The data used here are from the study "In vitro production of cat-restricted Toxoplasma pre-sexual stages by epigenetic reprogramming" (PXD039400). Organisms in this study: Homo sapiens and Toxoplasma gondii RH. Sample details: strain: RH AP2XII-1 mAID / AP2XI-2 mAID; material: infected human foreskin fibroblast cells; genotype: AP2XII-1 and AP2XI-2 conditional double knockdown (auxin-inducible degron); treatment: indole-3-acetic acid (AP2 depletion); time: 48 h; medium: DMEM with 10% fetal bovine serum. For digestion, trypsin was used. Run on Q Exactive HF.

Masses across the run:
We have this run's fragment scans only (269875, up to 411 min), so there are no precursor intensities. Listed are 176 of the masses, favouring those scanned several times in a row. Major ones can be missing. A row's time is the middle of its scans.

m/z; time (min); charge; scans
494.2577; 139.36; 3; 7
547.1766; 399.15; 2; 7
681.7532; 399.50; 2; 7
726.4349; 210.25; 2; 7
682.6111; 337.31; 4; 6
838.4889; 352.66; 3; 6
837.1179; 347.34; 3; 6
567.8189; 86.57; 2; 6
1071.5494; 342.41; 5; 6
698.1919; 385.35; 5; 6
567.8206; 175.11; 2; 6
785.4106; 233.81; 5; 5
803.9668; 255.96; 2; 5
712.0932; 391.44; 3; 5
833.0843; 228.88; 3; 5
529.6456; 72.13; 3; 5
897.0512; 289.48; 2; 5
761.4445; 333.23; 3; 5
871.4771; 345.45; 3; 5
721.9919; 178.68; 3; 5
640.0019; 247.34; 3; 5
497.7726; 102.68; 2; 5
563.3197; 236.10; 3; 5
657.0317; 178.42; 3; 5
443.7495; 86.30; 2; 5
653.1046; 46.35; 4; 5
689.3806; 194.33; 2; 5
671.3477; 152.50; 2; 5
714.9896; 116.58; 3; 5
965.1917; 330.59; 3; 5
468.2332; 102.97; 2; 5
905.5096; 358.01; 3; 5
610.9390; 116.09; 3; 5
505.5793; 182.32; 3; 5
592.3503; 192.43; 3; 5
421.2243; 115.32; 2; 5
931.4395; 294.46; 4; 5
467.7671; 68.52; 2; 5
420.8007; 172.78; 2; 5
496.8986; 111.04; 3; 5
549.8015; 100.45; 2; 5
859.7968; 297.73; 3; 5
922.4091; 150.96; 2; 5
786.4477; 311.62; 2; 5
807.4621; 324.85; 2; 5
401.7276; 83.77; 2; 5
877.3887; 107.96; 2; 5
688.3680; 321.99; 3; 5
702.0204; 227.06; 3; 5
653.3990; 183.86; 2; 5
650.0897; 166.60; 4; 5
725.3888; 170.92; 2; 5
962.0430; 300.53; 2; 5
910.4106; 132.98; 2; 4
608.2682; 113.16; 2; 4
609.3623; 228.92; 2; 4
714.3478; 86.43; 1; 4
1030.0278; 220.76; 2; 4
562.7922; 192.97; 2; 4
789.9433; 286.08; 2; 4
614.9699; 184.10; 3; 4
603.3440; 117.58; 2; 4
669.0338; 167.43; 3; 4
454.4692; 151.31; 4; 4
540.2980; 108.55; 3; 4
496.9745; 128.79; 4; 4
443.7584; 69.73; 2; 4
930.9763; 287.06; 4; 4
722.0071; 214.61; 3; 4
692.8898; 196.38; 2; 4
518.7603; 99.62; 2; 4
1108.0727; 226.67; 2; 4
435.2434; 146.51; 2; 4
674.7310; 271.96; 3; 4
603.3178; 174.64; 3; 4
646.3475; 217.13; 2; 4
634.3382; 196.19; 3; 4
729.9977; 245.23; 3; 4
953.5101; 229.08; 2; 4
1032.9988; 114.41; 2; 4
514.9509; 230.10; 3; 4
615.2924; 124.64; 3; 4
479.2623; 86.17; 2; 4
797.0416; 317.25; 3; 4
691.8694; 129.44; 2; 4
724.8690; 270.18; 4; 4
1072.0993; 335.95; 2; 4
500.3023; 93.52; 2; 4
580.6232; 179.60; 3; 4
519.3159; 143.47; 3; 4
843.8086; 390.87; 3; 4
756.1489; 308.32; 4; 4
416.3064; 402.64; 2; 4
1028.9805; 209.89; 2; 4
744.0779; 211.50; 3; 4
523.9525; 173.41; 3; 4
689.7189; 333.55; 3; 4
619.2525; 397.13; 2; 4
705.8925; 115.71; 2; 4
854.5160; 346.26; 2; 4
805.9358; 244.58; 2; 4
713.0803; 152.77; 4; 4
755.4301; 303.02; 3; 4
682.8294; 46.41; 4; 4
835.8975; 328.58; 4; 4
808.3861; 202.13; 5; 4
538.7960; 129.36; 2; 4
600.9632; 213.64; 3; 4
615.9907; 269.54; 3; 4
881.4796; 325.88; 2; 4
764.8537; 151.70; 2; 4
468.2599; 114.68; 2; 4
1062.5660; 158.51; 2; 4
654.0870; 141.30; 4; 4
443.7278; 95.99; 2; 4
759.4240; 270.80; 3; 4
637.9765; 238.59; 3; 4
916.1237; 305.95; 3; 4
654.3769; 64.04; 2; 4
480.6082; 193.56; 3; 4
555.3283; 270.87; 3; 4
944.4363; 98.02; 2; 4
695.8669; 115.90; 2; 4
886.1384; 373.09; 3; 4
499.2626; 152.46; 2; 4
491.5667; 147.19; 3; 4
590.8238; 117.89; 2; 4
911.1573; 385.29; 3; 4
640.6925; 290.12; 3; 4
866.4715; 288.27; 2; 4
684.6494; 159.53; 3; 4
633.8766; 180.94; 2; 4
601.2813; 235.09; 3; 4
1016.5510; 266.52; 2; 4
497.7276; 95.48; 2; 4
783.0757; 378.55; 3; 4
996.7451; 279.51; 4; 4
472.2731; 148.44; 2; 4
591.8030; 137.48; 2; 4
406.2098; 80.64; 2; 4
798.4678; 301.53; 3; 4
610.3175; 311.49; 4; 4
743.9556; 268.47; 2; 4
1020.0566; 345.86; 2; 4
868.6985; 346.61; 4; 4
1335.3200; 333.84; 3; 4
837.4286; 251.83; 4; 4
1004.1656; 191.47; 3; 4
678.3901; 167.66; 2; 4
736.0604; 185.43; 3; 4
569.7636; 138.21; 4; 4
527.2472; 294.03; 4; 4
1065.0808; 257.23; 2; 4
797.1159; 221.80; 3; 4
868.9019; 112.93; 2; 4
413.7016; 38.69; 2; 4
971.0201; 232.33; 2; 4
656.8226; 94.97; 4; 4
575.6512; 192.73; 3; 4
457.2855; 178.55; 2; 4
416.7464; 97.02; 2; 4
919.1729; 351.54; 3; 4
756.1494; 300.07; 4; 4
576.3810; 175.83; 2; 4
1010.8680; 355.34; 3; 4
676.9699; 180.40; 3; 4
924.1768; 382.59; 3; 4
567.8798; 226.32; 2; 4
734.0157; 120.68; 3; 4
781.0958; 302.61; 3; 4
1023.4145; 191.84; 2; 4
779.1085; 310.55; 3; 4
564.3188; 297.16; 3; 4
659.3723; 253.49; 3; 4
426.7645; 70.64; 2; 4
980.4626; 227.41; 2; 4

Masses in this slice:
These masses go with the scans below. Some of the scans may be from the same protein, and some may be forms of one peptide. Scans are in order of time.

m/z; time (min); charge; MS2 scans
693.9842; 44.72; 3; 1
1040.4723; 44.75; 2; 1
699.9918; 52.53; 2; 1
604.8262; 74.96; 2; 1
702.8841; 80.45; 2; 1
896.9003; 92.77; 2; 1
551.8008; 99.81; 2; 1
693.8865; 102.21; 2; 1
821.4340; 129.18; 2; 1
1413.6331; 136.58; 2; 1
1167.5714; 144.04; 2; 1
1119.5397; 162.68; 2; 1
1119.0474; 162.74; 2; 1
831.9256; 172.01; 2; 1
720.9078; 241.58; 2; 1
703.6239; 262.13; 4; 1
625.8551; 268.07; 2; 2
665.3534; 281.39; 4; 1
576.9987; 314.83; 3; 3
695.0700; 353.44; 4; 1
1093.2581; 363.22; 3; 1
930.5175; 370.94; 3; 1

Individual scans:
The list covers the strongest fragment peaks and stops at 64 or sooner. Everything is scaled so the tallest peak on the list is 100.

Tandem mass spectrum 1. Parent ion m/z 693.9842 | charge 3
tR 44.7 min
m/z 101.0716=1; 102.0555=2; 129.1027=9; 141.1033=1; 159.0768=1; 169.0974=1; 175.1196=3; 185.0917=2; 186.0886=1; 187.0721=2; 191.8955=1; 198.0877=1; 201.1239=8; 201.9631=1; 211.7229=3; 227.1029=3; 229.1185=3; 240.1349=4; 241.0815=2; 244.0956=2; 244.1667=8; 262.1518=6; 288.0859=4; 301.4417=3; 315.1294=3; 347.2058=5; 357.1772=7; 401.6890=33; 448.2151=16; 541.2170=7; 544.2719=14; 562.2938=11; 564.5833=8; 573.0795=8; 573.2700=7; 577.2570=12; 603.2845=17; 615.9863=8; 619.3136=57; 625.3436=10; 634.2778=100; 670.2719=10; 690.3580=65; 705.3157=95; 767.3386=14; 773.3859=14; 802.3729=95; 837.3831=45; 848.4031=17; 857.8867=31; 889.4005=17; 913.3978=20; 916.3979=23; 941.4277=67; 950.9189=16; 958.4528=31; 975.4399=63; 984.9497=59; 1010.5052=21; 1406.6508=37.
ID: DLQADQTGSAAGQM[+15.9949]AGSQTAR (very strong, 99%)
From: Uncharacterized protein (BN1205_103080, B6KFT9, Toxoplasma gondii)
Matched peaks:
y1 +R 175.12
y3 +TA 347.21
y5 +SQ 562.29
y6 +G 619.31
y7 +A 690.36
y8 +M[+15.9949] 837.38
y15 2+ 705.32
b2 +DL 229.12
b3 +Q 357.18
b9 916.40
y8-CH4SO 773.39
a2 201.12
int(QAD) 315.13
imm(Q) 101.07

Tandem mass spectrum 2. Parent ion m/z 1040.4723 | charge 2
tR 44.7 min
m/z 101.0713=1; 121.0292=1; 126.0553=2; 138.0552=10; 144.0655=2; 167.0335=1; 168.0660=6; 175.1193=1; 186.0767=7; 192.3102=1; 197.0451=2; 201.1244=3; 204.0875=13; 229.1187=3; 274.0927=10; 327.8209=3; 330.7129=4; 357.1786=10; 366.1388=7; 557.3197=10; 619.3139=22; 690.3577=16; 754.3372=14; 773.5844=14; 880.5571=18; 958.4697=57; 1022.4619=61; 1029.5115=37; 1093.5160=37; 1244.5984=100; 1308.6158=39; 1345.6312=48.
Same neutral mass as scan 1, in a different charge state and at about the same time. Shared peaks include scan 1's b2, b3, y1, y6 and y7.
ID: DLQADQTGSAAGQM[+15.9949]AGSQTAR (strong, 90%)
From: Uncharacterized protein (BN1205_103080, B6KFT9, Toxoplasma gondii)
Matched peaks:
y1 +R 175.12
y6 619.31
y7 +A 690.36
y10 +GQM[+15.9949] 1022.46
y11 +A 1093.52
y14 +GSA 1308.62
b2 +DL 229.12
b3 +Q 357.18
y10-CH4SO 958.47
y11-CH4SO 1029.51
y14-CH4SO 1244.60
b7-H2O 754.34
a2 201.12
imm(Q) 101.07

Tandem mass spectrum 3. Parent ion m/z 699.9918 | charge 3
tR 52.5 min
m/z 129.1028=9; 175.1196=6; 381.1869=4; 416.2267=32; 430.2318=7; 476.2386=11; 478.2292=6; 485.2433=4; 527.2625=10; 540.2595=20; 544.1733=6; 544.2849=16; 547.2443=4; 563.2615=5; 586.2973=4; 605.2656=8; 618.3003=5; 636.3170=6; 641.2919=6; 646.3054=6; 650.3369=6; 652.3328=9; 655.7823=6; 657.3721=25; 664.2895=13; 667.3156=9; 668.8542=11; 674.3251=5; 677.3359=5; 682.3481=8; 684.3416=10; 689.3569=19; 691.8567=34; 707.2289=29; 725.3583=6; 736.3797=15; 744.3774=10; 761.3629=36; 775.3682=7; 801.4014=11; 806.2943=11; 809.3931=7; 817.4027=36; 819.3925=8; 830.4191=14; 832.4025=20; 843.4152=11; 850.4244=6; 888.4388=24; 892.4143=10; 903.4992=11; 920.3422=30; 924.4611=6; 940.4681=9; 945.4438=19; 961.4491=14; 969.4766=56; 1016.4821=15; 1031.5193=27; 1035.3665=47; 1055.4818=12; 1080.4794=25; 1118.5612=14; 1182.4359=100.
ID: VGHVM[+15.9949]PVNDDEAC[+57.0215]LQPSGR at M+1 (very strong, 98%)
From: Glycosyl transferase (BN1205_010110, B9QI60, Toxoplasma gondii)
Matched peaks:
y1 +R 175.12
y4 +PSG 416.23
y5 +Q 544.28
y6 +L 657.37
y7 +C[+57.0215] 817.40
y8 +A 888.44
b5 540.26
b7 +PV 736.38
b8 +N 850.42
b10 +DD 1080.48
b11 2+ +E 605.27
y5-NH3 527.26
b10-CH4SO 1016.48
a2 129.10

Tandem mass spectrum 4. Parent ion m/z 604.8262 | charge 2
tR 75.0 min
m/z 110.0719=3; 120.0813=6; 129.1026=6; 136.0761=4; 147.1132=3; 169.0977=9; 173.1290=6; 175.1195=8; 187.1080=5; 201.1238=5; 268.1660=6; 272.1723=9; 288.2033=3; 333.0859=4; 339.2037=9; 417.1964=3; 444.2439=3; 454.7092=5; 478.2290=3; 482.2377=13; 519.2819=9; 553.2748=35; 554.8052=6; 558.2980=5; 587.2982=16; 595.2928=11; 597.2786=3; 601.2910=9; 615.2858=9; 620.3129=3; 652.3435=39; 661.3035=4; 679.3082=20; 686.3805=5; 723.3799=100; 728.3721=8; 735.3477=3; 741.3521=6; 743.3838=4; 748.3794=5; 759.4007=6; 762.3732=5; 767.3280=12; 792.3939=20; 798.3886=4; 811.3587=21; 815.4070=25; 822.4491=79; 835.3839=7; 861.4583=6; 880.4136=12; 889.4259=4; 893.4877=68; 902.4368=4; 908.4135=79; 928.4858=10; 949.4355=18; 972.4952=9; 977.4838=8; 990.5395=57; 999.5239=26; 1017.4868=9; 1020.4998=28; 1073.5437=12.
ID: FAPAVAVAGYSR (very strong, 99%)
From: Uncharacterized protein (BN1205_103080, B6KFT9, Toxoplasma gondii)
Matched peaks:
y1 +R 175.12
y4 +GYS 482.24
y5 +A 553.27
y6 +V 652.34
y7 +A 723.38
y8 +V 822.45
y9 +A 893.49
y10 +P 990.54
int(AP) 169.10
int(PAV) 268.17
int(APAV) 339.20
imm(F) 120.08
imm(Y) 136.08
Probably co-isolated: SILAGDQQALSLHSESR (3+), giving b2 201.12, y4 478.23, y5 615.29, y6 728.37, y7 815.41, y8 928.49, y9 999.52

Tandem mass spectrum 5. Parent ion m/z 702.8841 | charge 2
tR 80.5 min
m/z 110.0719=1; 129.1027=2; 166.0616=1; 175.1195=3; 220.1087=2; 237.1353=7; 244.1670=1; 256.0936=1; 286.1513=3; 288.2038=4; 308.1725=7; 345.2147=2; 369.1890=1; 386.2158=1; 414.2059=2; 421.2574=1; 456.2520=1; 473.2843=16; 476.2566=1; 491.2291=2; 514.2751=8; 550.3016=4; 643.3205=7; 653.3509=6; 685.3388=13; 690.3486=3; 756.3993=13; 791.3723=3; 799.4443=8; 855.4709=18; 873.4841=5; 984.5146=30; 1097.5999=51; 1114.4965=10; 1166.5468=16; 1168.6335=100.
ID: VHALEVLEGAGPGR (very strong, 99%)
From: Glycosyl transferase (BN1205_010110, B9QI60, Toxoplasma gondii)
Matched peaks:
y1 +R 175.12
y4 +GPG 386.22
y6 +GA 514.28
y7 +E 643.32
y8 +L 756.40
y9 +V 855.47
y10 +E 984.51
y11 +L 1097.60
y12 +A 1168.63
y13 2+ +H 653.35
b2 +VH 237.14
b3 +A 308.17
b4 +L 421.26
b5 +E 550.30
y4-NH3 369.19
b8-H2O 873.48
imm(H) 110.07

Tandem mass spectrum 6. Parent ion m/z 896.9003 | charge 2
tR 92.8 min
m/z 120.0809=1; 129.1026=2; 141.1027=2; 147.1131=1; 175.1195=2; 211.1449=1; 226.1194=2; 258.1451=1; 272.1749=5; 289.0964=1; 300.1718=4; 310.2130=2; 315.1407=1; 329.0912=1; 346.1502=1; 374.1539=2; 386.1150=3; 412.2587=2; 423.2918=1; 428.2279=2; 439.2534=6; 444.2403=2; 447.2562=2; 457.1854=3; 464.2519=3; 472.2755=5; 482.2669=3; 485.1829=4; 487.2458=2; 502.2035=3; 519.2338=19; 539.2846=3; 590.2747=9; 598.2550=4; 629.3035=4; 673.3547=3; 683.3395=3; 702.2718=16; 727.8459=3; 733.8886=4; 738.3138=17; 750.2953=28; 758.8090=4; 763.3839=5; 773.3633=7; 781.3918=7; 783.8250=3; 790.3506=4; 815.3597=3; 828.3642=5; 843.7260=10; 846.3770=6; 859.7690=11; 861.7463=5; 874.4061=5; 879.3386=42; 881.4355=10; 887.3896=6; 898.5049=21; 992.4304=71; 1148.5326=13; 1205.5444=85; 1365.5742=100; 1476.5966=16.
ID: LWQC[+57.0215]GGVLEC[+57.0215]APC[+57.0215]SR (very strong, 99%)
From: Glycosyl transferase (BN1205_010110, B9QI60, Toxoplasma gondii)
Matched peaks:
y1 +R 175.12
y4 +PC[+57.0215]S 519.23
y5 +A 590.27
y6 +C[+57.0215] 750.30
y7 +E 879.34
y8 +L 992.43
y10 +GV 1148.53
y11 +G 1205.54
y12 +C[+57.0215] 1365.57
b2 +LW 300.17
b3 +Q 428.23
y4-NH3 502.20
y13-NH3 1476.60
y13-H2O 2+ 738.31
a2 272.17
int(QC[+57.0215]) 289.10

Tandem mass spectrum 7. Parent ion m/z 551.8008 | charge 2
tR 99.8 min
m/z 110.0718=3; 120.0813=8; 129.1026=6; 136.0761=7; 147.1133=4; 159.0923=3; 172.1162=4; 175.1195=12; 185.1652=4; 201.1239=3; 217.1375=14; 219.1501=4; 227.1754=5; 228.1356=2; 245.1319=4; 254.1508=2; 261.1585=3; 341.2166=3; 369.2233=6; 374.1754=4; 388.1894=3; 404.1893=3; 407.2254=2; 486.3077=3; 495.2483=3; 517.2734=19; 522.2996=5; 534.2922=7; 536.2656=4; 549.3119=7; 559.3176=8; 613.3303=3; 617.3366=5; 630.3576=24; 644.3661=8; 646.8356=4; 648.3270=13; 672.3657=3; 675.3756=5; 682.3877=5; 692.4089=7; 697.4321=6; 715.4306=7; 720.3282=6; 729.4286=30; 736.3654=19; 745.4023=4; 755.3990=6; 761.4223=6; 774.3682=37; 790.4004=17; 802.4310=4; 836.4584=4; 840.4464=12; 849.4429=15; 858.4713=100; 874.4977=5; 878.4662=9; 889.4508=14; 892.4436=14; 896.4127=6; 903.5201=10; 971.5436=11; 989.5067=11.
ID: MIEVILNDR (very strong, 99%)
From: Putative Ubiquitin family protein (BN1205_075740, B9PL14, Toxoplasma gondii)
Matched peaks:
y1 +R 175.12
y3 +ND 404.19
y4 +L 517.27
y5 +I 630.36
y6 +V 729.43
y7 +E 858.47
b2 +MI 245.13
b3 +E 374.18
y5-NH3 613.33
a2 217.14
int(ILN) 341.22

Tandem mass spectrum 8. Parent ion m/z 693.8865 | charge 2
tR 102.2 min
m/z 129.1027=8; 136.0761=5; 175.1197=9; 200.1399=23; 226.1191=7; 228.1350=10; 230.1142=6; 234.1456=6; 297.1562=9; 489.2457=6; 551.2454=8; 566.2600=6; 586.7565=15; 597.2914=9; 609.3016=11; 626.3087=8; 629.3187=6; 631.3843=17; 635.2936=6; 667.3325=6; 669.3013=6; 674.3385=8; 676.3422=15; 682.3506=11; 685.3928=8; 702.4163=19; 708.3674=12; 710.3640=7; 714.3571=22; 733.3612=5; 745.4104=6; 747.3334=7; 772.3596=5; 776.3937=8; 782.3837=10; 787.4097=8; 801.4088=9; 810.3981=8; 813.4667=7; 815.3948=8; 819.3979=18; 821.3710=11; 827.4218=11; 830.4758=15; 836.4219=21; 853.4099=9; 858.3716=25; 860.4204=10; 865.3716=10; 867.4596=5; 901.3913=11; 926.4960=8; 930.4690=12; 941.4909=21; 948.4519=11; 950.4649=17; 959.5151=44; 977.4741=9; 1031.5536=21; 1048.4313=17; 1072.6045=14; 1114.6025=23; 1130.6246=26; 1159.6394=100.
ID: NISLEQANALVSK (very strong, 99%)
From: Uncharacterized protein (BN1205_103080, B6KFT9, Toxoplasma gondii)
Matched peaks:
y2 +SK 234.15
y6 631.38
y7 +A 702.42
y8 +Q 830.48
y9 +E 959.52
y10 +L 1072.60
y11 +S 1159.64
b2 +NI 228.14
y1-H2O 129.10
y7-NH3 685.39
b3-H2O 297.16
b8-NH3 853.41
a2 200.14

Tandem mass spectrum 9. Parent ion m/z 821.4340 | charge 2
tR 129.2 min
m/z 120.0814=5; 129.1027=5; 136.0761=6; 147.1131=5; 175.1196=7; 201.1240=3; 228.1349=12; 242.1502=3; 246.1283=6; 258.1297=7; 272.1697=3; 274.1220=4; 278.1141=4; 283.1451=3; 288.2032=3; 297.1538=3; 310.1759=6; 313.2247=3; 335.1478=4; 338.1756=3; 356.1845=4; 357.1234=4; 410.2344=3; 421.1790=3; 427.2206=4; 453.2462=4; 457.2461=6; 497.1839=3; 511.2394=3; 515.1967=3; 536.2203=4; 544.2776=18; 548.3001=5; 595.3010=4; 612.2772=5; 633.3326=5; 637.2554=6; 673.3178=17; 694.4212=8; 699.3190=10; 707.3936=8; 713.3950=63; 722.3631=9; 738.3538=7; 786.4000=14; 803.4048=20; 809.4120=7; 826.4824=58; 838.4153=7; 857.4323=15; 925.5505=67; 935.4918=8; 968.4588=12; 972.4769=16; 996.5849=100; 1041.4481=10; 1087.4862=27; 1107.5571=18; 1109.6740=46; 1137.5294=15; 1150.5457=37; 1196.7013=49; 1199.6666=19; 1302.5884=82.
ID: EGMGASLAVLPAATTPR (very strong, 99%)
From: Uncharacterized protein (BN1205_103080, B6KFT9, Toxoplasma gondii)
Matched peaks:
y1 +R 175.12
y2 +P 272.17
y7 713.40
y8 +L 826.48
y9 +V 925.55
y10 +A 996.58
y11 +L 1109.67
y12 +S 1196.70
y4-NH3 457.25
b4-H2O 357.12
b6-H2O 515.20
b8-H2O 699.32
int(SL) 201.12

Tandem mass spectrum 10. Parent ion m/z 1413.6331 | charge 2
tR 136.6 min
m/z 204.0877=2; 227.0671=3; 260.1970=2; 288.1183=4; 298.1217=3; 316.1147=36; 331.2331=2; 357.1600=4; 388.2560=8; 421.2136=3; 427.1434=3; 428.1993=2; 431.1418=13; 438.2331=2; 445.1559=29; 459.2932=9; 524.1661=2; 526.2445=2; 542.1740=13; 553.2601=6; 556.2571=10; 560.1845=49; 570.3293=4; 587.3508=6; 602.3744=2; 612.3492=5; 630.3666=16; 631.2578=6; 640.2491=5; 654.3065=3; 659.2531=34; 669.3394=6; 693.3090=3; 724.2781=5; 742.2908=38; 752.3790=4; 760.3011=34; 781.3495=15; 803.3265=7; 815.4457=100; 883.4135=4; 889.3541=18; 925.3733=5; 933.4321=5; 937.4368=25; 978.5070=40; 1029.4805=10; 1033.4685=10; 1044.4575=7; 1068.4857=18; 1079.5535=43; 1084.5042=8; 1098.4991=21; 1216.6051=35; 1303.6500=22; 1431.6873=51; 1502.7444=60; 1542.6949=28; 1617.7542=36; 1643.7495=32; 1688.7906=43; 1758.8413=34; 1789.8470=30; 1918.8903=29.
ID: unassigned

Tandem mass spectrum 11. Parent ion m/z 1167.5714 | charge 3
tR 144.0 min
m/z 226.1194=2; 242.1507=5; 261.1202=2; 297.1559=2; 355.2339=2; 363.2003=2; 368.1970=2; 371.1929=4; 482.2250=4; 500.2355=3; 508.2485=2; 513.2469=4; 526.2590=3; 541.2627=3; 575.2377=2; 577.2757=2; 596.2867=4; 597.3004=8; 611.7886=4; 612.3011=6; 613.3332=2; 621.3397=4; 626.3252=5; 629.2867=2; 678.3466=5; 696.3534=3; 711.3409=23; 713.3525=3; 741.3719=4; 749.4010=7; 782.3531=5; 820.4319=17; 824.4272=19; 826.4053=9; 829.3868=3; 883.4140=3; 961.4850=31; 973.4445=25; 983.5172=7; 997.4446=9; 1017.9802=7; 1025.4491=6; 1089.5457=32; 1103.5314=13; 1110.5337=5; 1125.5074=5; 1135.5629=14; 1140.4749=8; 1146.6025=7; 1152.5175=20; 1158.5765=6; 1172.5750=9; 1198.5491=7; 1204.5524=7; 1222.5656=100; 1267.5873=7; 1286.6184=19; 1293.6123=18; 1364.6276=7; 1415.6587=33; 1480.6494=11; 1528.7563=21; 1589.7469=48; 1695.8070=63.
ID: AAEVHLGAAPTQVSPFFGQ[+0.9840]PQAAPGATNSSSTSSAR at M+2 (weak, 60%); AAEVHLGAAPTQVSPFFGQPQAAPGATNSSSTSSAR at M+3 (very weak, 20%); AAEVHLGAAPTQ[+0.9840]VSPFFGQPQAAPGATNSSSTSSAR at M+2 (very weak, 10%)
From: Uncharacterized protein (BN1205_103080, B6KFT9, Toxoplasma gondii)
Matched peaks, taking the likeliest candidate:
y8 782.35
y10 +TN 997.44
y12 +GA 1125.51
y13 +P 1222.57
y13 2+ 611.79
y14 +A 1293.61
y15 +A 1364.63
y17 +PQ 1589.75
b4 371.19
b5 +H 508.25
b6 +L 621.34
b7 +G 678.35
b8 +A 749.40
b9 +A 820.43
b12 +PTQ 1146.60
b22 2+ 1103.53
y13-H2O 1204.55
int(APG) 226.12
int(LGA) 242.15
int(PQA) 297.16

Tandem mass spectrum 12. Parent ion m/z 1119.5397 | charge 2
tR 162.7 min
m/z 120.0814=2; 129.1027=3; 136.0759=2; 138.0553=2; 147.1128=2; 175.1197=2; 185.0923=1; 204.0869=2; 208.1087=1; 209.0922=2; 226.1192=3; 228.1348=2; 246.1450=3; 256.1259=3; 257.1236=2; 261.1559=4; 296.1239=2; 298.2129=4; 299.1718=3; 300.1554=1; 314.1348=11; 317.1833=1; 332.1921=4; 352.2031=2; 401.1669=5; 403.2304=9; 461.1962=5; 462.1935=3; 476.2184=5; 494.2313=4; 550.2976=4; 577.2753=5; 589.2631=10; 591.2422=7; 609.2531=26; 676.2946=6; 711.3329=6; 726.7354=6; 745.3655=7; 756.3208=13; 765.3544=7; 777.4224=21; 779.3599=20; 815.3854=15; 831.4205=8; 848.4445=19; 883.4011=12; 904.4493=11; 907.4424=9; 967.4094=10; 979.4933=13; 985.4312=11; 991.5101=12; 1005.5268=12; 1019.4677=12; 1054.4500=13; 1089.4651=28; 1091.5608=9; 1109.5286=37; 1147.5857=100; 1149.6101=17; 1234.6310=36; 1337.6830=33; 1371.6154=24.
ID: QPSPTDFQTSPAMAGGLFAANK at M+2 (moderate, 65%); Q[+0.9840]PSPTDFQTSPAMAGGLFAANK at M+1 (very weak, 25%)
From: Glycosyl transferase (BN1205_010110, B9QI60, Toxoplasma gondii)
Matched peaks, taking the likeliest candidate:
y1 +K 147.11
y2 +N 261.16
y3 +A 332.19
y4 +A 403.23
y5 +F 550.30
y8 +GGL 777.42
y10 +MA 979.49
y12 +PA 1147.59
y13 +S 1234.63
b2 +QP 226.12
y1-H2O 129.10
b2-H2O 208.11
b2-NH3 209.09
b3-NH3 296.12
b5-NH3 494.23
b6-NH3 609.25
b7-NH3 756.32
b8-H2O 883.40
b9-NH3 985.43
precursor-H2O 2+ 1109.53
int(PS) 185.09
int(GGL) 228.13
int(AAN) 257.12
int(AGGL) 299.17
int(PTD) 314.13
int(SPTD) 401.17
int(PTDFQ) 589.26
imm(F) 120.08

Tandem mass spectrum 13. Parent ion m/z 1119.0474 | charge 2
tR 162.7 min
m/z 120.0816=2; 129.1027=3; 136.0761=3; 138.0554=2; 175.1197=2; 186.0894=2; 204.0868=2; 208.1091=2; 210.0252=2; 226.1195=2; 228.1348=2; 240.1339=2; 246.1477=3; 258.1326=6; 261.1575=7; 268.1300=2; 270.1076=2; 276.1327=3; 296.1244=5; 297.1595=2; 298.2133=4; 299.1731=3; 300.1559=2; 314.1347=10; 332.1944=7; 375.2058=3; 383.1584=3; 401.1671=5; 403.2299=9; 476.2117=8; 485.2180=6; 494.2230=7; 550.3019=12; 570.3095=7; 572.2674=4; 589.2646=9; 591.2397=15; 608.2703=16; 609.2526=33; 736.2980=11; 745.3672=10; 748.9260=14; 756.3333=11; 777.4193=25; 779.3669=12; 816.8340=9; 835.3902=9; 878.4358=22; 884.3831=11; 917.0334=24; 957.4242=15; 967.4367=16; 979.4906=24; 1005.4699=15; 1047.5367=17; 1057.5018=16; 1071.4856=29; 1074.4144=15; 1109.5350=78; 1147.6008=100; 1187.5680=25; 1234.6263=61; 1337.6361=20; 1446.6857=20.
ID: QPSPTDFQTSPAMAGGLFAANK at M+1 (strong, 90%)
From: Glycosyl transferase (BN1205_010110, B9QI60, Toxoplasma gondii)
Matched peaks:
y2 +NK 261.16
y3 +A 332.19
y4 +A 403.23
y5 +F 550.30
y8 +GGL 777.42
y10 +MA 979.49
y12 +PA 1147.60
y13 +S 1234.63
b2 +QP 226.12
y1-H2O 129.10
y15-NH3 1446.69
b2-H2O 208.11
b3-NH3 296.12
b5-NH3 494.22
b6-H2O 608.27
b6-NH3 609.25
b7-NH3 756.33
b8-NH3 884.38
b10-H2O 1071.49
precursor-H2O 2+ 1109.54
int(AN) 186.09
int(GGL) 228.13
int(FQ) 276.13
int(AGGL) 299.17
int(PTD) 314.13
int(GGLF) 375.21
int(SPTD) 401.17
int(PAMAGG) 485.22
int(PTDFQ) 589.26
imm(F) 120.08

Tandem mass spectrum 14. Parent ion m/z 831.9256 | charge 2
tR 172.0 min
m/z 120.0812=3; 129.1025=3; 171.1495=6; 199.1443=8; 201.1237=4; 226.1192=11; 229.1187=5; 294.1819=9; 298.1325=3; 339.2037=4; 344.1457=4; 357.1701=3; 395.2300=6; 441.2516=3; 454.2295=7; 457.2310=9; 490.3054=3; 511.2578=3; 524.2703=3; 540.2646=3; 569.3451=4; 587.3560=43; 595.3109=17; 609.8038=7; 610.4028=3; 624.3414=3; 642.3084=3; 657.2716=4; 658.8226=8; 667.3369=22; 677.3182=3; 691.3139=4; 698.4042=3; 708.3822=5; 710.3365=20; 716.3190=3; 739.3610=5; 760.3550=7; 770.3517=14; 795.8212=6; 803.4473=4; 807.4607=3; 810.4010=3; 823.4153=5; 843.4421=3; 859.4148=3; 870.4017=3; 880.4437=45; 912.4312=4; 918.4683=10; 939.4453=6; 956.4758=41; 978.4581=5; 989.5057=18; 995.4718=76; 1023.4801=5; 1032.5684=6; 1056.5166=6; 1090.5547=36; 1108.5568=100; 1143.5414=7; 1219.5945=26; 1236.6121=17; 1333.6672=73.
ID: VVMPQIDGIDAETFK (very strong, 99%)
From: Glycosyl transferase (BN1205_010110, B9QI60, Toxoplasma gondii)
Matched peaks:
y2 +FK 294.18
y3 +T 395.23
y4 +E 524.27
y5 +A 595.31
y6 +D 710.34
y7 +I 823.42
y8 +G 880.44
y9 +D 995.47
y10 +I 1108.56
y11 +Q 1236.61
y12 +P 1333.67
y12 2+ 667.34
b2 +VV 199.14
y1-H2O 129.10
y11-NH3 1219.59
y11-H2O 2+ 609.80
y12-NH3 2+ 658.82
a2 171.15
int(ID-CO) 201.12
int(PQ) 226.12
int(ID) 229.12
int(PQI) 339.20
int(PQID) 454.23
imm(F) 120.08

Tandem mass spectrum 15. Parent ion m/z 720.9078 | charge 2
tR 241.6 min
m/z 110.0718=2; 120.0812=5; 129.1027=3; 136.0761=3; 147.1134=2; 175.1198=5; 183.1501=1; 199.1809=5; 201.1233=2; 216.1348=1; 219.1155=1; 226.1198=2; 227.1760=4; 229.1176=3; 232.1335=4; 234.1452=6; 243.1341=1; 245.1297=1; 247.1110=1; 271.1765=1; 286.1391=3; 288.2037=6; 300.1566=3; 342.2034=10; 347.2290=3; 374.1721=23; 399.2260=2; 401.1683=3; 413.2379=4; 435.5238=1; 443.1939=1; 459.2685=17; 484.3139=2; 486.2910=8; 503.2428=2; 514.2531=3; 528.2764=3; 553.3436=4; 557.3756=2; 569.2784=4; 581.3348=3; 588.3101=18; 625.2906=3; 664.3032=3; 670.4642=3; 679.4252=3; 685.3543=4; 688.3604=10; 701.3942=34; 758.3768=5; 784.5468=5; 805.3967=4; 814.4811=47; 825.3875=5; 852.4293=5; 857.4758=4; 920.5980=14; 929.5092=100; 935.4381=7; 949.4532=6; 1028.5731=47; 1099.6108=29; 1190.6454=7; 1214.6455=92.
ID: LLDAVDLLEGNIR (very strong, 99%)
From: Uncharacterized protein (BN1205_103080, B6KFT9, Toxoplasma gondii)
Matched peaks:
y1 +R 175.12
y2 +I 288.20
y4 +GN 459.27
y5 +E 588.31
y6 +L 701.39
y7 +L 814.48
y8 +D 929.51
y9 +V 1028.57
y10 +A 1099.61
y11 +D 1214.65
b2 +LL 227.18
b3 +D 342.20
b4 +A 413.24
y2-NH3 271.18
y7-NH3 2+ 399.23
a2 199.18
int(LD-CO) 201.12
int(LD) 229.12
int(LE) 243.13
int(DAV) 286.14
int(LDA) 300.16
int(DAVD) 401.17

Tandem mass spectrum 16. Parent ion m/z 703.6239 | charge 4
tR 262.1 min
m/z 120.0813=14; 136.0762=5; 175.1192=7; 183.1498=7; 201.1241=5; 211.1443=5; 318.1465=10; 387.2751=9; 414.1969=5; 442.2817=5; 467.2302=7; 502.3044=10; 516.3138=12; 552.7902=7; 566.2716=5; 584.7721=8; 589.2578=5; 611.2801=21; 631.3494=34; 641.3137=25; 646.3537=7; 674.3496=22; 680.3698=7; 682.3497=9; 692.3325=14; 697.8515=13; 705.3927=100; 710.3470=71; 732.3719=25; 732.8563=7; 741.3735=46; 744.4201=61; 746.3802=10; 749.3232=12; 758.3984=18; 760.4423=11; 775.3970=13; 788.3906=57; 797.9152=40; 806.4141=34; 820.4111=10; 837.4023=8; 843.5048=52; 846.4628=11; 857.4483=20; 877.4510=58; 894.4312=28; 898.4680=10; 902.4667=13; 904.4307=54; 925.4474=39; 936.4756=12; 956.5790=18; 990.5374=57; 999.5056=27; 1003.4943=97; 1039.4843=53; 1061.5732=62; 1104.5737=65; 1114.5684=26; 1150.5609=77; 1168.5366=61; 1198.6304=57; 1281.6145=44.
ID: GSVTEHVPSPLILSILENHNGDDIVR (very strong, 99%)
From: Uncharacterized protein (BN1205_103080, B6KFT9, Toxoplasma gondii)
Matched peaks:
y1 +R 175.12
y3 +IV 387.28
y4 +D 502.30
y6 +GD 674.35
y7 +N 788.39
y8 +H 925.45
y9 +N 1039.48
y10 +E 1168.54
y10 2+ 584.77
y11 +L 1281.61
y11 2+ 641.31
y12 2+ +I 697.85
y13 2+ +S 741.37
y14 2+ +L 797.92
b6 611.28
b7 +V 710.35
b9 +PS 894.43
b11 +PL 1104.57
b11 2+ 552.79
y13-H2O 2+ 732.37
y13-NH3 2+ 732.86
b7-H2O 692.33
a7 682.35
Probably co-isolated: KTSETDIEVFLVIDGQLAK (3+), giving y5 516.31, b8 904.43, y9 956.58, b9 1003.49, b10 1150.56

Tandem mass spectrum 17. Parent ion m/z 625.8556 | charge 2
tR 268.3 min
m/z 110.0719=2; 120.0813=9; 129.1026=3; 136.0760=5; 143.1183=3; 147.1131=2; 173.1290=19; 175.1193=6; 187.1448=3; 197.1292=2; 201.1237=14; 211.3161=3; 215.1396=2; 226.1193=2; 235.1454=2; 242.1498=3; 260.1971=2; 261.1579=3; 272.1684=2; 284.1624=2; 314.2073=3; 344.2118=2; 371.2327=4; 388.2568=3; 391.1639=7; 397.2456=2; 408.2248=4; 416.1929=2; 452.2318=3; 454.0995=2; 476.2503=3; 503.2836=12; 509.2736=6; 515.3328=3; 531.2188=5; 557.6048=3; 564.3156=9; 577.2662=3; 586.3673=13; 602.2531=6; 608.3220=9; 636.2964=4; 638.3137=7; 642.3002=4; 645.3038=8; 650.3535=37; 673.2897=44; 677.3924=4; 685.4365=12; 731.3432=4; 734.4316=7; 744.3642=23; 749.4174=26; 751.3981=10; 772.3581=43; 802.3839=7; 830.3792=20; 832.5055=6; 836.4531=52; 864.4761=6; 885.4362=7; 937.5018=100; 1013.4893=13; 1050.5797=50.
ID: SLLTSVFDQLK (very strong, 99%)
From: Uncharacterized protein (BN1205_103080, B6KFT9, Toxoplasma gondii)
Matched peaks:
y1 +K 147.11
y2 +L 260.20
y3 +Q 388.26
y4 +D 503.28
y5 +F 650.35
y6 +V 749.42
y7 +S 836.45
y8 +T 937.50
y9 +L 1050.58
b2 +SL 201.12
b3 +L 314.21
y1-H2O 129.10
y3-NH3 371.23
b4-H2O 397.25
a2 173.13
int(LT-CO) 187.14
int(LT-H2O) 197.13
int(LT) 215.14
int(QL) 242.15
int(FDQ) 391.16
imm(F) 120.08
Probably co-isolated: RGSDDAAVLQILETFNK (3+), giving y2 261.16, y3 408.22, b4 416.19, y4 509.27, b5 531.22, b6 602.25, y5 638.31, b7 673.29, y6 751.40, b8 772.36

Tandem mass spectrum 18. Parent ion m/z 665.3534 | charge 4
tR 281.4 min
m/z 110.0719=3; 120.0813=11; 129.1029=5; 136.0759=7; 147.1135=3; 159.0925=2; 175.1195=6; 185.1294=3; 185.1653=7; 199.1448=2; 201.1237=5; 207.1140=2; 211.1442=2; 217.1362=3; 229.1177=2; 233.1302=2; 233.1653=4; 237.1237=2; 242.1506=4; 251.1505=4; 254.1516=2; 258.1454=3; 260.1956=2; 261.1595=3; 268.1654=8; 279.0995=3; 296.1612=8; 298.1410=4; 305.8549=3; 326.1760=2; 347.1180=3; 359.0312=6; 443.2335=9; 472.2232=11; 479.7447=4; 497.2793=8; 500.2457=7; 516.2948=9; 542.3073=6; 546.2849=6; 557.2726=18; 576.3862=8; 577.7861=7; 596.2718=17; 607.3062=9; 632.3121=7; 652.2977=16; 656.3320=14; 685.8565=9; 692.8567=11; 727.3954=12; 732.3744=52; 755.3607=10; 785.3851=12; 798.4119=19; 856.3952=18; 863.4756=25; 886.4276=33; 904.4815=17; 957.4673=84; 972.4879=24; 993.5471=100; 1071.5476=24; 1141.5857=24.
ID: LVLHLFSQTYDLSAIATEVGHSEK (strong, 90%)
From: Transmembrane protein (TGVEG_226690, V5BAU3, Toxoplasma gondii)
Matched peaks:
y1 +K 147.11
y4 +HSE 500.25
y5 +G 557.27
y6 +V 656.33
y7 +E 785.39
y8 +T 886.43
y9 +A 957.47
y11 +AI 1141.59
b5 576.39
y1-H2O 129.10
y2-H2O 258.15
b20-NH3 2+ 1071.55
a2 185.17
imm(H) 110.07
imm(F) 120.08
imm(Y) 136.08

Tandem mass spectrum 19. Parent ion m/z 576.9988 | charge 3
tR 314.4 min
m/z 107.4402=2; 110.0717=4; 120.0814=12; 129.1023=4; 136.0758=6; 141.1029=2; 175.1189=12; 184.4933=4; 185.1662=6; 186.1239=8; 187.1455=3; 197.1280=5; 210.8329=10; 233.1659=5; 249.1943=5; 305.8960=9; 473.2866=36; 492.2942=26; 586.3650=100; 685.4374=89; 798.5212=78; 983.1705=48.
ID: NVGNFATQVLVIALNR (strong, 90%)
From: Transmembrane protein (TGVEG_226690, V5BAU3, Toxoplasma gondii)
Matched peaks:
y1 +R 175.12
y4 +ALN 473.29
y5 +I 586.37
y6 +V 685.44
y7 +L 798.52
a2 186.12
imm(F) 120.08

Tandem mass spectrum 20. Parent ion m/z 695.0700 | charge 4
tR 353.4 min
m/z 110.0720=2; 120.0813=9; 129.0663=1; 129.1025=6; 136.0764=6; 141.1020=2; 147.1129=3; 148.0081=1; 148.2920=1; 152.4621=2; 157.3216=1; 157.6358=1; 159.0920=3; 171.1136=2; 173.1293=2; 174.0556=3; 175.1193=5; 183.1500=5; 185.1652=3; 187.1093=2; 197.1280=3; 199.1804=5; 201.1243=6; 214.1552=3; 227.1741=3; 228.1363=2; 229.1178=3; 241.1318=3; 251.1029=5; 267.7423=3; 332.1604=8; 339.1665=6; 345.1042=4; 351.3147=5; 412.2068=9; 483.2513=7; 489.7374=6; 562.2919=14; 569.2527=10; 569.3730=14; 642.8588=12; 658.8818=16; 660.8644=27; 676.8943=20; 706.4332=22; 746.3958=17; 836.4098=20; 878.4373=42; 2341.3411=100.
ID: unknown

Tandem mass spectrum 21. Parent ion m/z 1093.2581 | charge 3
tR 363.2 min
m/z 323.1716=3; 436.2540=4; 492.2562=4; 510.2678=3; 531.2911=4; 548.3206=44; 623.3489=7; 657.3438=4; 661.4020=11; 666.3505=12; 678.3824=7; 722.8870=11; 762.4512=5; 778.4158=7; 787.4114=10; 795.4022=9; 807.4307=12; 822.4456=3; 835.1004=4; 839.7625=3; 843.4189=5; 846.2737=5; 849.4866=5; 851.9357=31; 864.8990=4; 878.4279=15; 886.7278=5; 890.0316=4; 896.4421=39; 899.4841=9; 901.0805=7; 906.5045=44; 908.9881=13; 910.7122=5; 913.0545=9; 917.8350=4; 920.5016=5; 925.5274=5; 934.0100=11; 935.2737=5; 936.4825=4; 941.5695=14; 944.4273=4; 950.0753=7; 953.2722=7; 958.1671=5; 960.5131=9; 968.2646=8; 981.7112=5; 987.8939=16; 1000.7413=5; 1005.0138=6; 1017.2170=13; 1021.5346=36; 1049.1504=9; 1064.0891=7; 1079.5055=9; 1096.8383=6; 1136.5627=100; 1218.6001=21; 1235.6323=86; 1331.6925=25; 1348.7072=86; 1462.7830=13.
ID: SVHSVLN[+0.9840]GTPPQILEELILVDDGSTLPYIR at M+1 (strong, 90%)
From: Glycosyl transferase (BN1205_010110, B9QI60, Toxoplasma gondii)
Matched peaks:
y4 548.32
y5 +L 661.40
y6 +T 762.45
y7 +S 849.49
y8 +G 906.50
y9 +D 1021.53
y10 +D 1136.56
y11 +V 1235.63
y12 +L 1348.71
b5 510.27
b6 +L 623.35
b8 +N[+0.9840]G 795.40
b9 +T 896.44
b12 +PPQ 1218.60
b13 +I 1331.69
b13 2+ 666.35
b14 2+ +L 722.89
b15 2+ +E 787.41
b16 2+ +E 851.94
y4-NH3 531.29
b5-H2O 492.26
b9-H2O 878.43
b13-H2O 2+ 657.34
b15-H2O 2+ 778.42
b16-NH3 2+ 843.42
b17-H2O 2+ 899.48
int(PPQ) 323.17
int(PPQI) 436.25
int(PPQILE) 678.38

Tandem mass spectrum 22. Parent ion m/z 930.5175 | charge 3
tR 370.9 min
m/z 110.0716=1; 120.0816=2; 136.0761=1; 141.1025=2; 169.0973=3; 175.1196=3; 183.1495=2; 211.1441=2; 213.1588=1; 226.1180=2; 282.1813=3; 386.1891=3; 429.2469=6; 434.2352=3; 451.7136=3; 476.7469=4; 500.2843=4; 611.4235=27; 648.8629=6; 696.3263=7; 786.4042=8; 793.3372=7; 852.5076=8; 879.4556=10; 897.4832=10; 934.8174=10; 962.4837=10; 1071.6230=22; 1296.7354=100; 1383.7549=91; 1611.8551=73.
ID: APIFAILDSHIEVSPQW[+31.9898]LEPLLLR (weak, 40%); anything else (weak, 60%)
From: Glycosyl transferase (BN1205_010110, B9QI60, Toxoplasma gondii), if the peptide is right
Matched peaks:
y1 +R 175.12
y5 611.42
y8 +W[+31.9898]LE 1071.62
y10 +PQ 1296.74
y10 2+ 648.86
y11 +S 1383.75
y13 +EV 1611.86
b2 +AP 169.10
b3 +I 282.18
b4 +F 429.25
b5 +A 500.28
a2 141.10
int(PI-CO) 183.15
int(PI) 211.14
int(PQ) 226.12
imm(H) 110.07
imm(F) 120.08

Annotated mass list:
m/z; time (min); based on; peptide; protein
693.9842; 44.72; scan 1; DLQADQTGSAAGQM[+15.9949]AGSQTAR; Uncharacterized protein (B6KFT9)
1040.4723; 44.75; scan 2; DLQADQTGSAAGQM[+15.9949]AGSQTAR; Uncharacterized protein (B6KFT9)
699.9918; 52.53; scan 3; VGHVM[+15.9949]PVNDDEAC[+57.0215]LQPSGR at M+1; Glycosyl transferase (B9QI60)
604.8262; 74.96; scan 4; FAPAVAVAGYSR; Uncharacterized protein (B6KFT9)
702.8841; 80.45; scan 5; VHALEVLEGAGPGR; Glycosyl transferase (B9QI60)
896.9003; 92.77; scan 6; LWQC[+57.0215]GGVLEC[+57.0215]APC[+57.0215]SR; Glycosyl transferase (B9QI60)
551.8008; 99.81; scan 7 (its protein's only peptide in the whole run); MIEVILNDR; Putative Ubiquitin family protein (B9PL14) (rests on one peptide)
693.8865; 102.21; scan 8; NISLEQANALVSK; Uncharacterized protein (B6KFT9)
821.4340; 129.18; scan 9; EGMGASLAVLPAATTPR; Uncharacterized protein (B6KFT9)
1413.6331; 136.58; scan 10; unknown; -
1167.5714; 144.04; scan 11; AAEVHLGAAPTQVSPFFGQ[+0.9840]PQAAPGATNSSSTSSAR at M+2 (uncertain); Uncharacterized protein (B6KFT9)
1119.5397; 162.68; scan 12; QPSPTDFQTSPAMAGGLFAANK at M+2 (uncertain); Glycosyl transferase (B9QI60)
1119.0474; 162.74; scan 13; QPSPTDFQTSPAMAGGLFAANK at M+1; Glycosyl transferase (B9QI60)
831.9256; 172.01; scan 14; VVMPQIDGIDAETFK; Glycosyl transferase (B9QI60)
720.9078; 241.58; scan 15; LLDAVDLLEGNIR; Uncharacterized protein (B6KFT9)
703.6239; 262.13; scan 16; GSVTEHVPSPLILSILENHNGDDIVR; Uncharacterized protein (B6KFT9)
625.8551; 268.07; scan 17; SLLTSVFDQLK; Uncharacterized protein (B6KFT9)
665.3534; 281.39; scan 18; LVLHLFSQTYDLSAIATEVGHSEK; Transmembrane protein (V5BAU3)
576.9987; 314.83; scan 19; NVGNFATQVLVIALNR; Transmembrane protein (V5BAU3)
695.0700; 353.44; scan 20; unknown; -
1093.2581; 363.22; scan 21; SVHSVLN[+0.9840]GTPPQILEELILVDDGSTLPYIR at M+1; Glycosyl transferase (B9QI60)
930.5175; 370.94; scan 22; APIFAILDSHIEVSPQW[+31.9898]LEPLLLR (only a guess); Glycosyl transferase (B9QI60), if the peptide is right

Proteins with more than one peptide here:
- Scans 1, 2, 4, 8, 9, 11, 15, 16 and 17: 8 peptides of Uncharacterized protein (BN1205_103080, B6KFT9, Toxoplasma gondii). These scans cover residues 308-318, 326-364, 408-419, 437-449, 635-655, 765-781 and 1059-1094 of its 1258 residues.
- Scans 3, 5, 6, 12, 13, 14 and 21: 6 peptides of Glycosyl transferase (BN1205_010110, B9QI60, Toxoplasma gondii). These scans cover residues 96-109, 198-227, 300-314, 349-370, 397-411 and 544-562 of its 635 residues. Scan 22 may belong here too.
- Scans 18 and 19: 2 peptides of Transmembrane protein (TGVEG_226690, V5BAU3, Toxoplasma gondii). These scans cover residues 833-856 and 908-923 of its 1011 residues.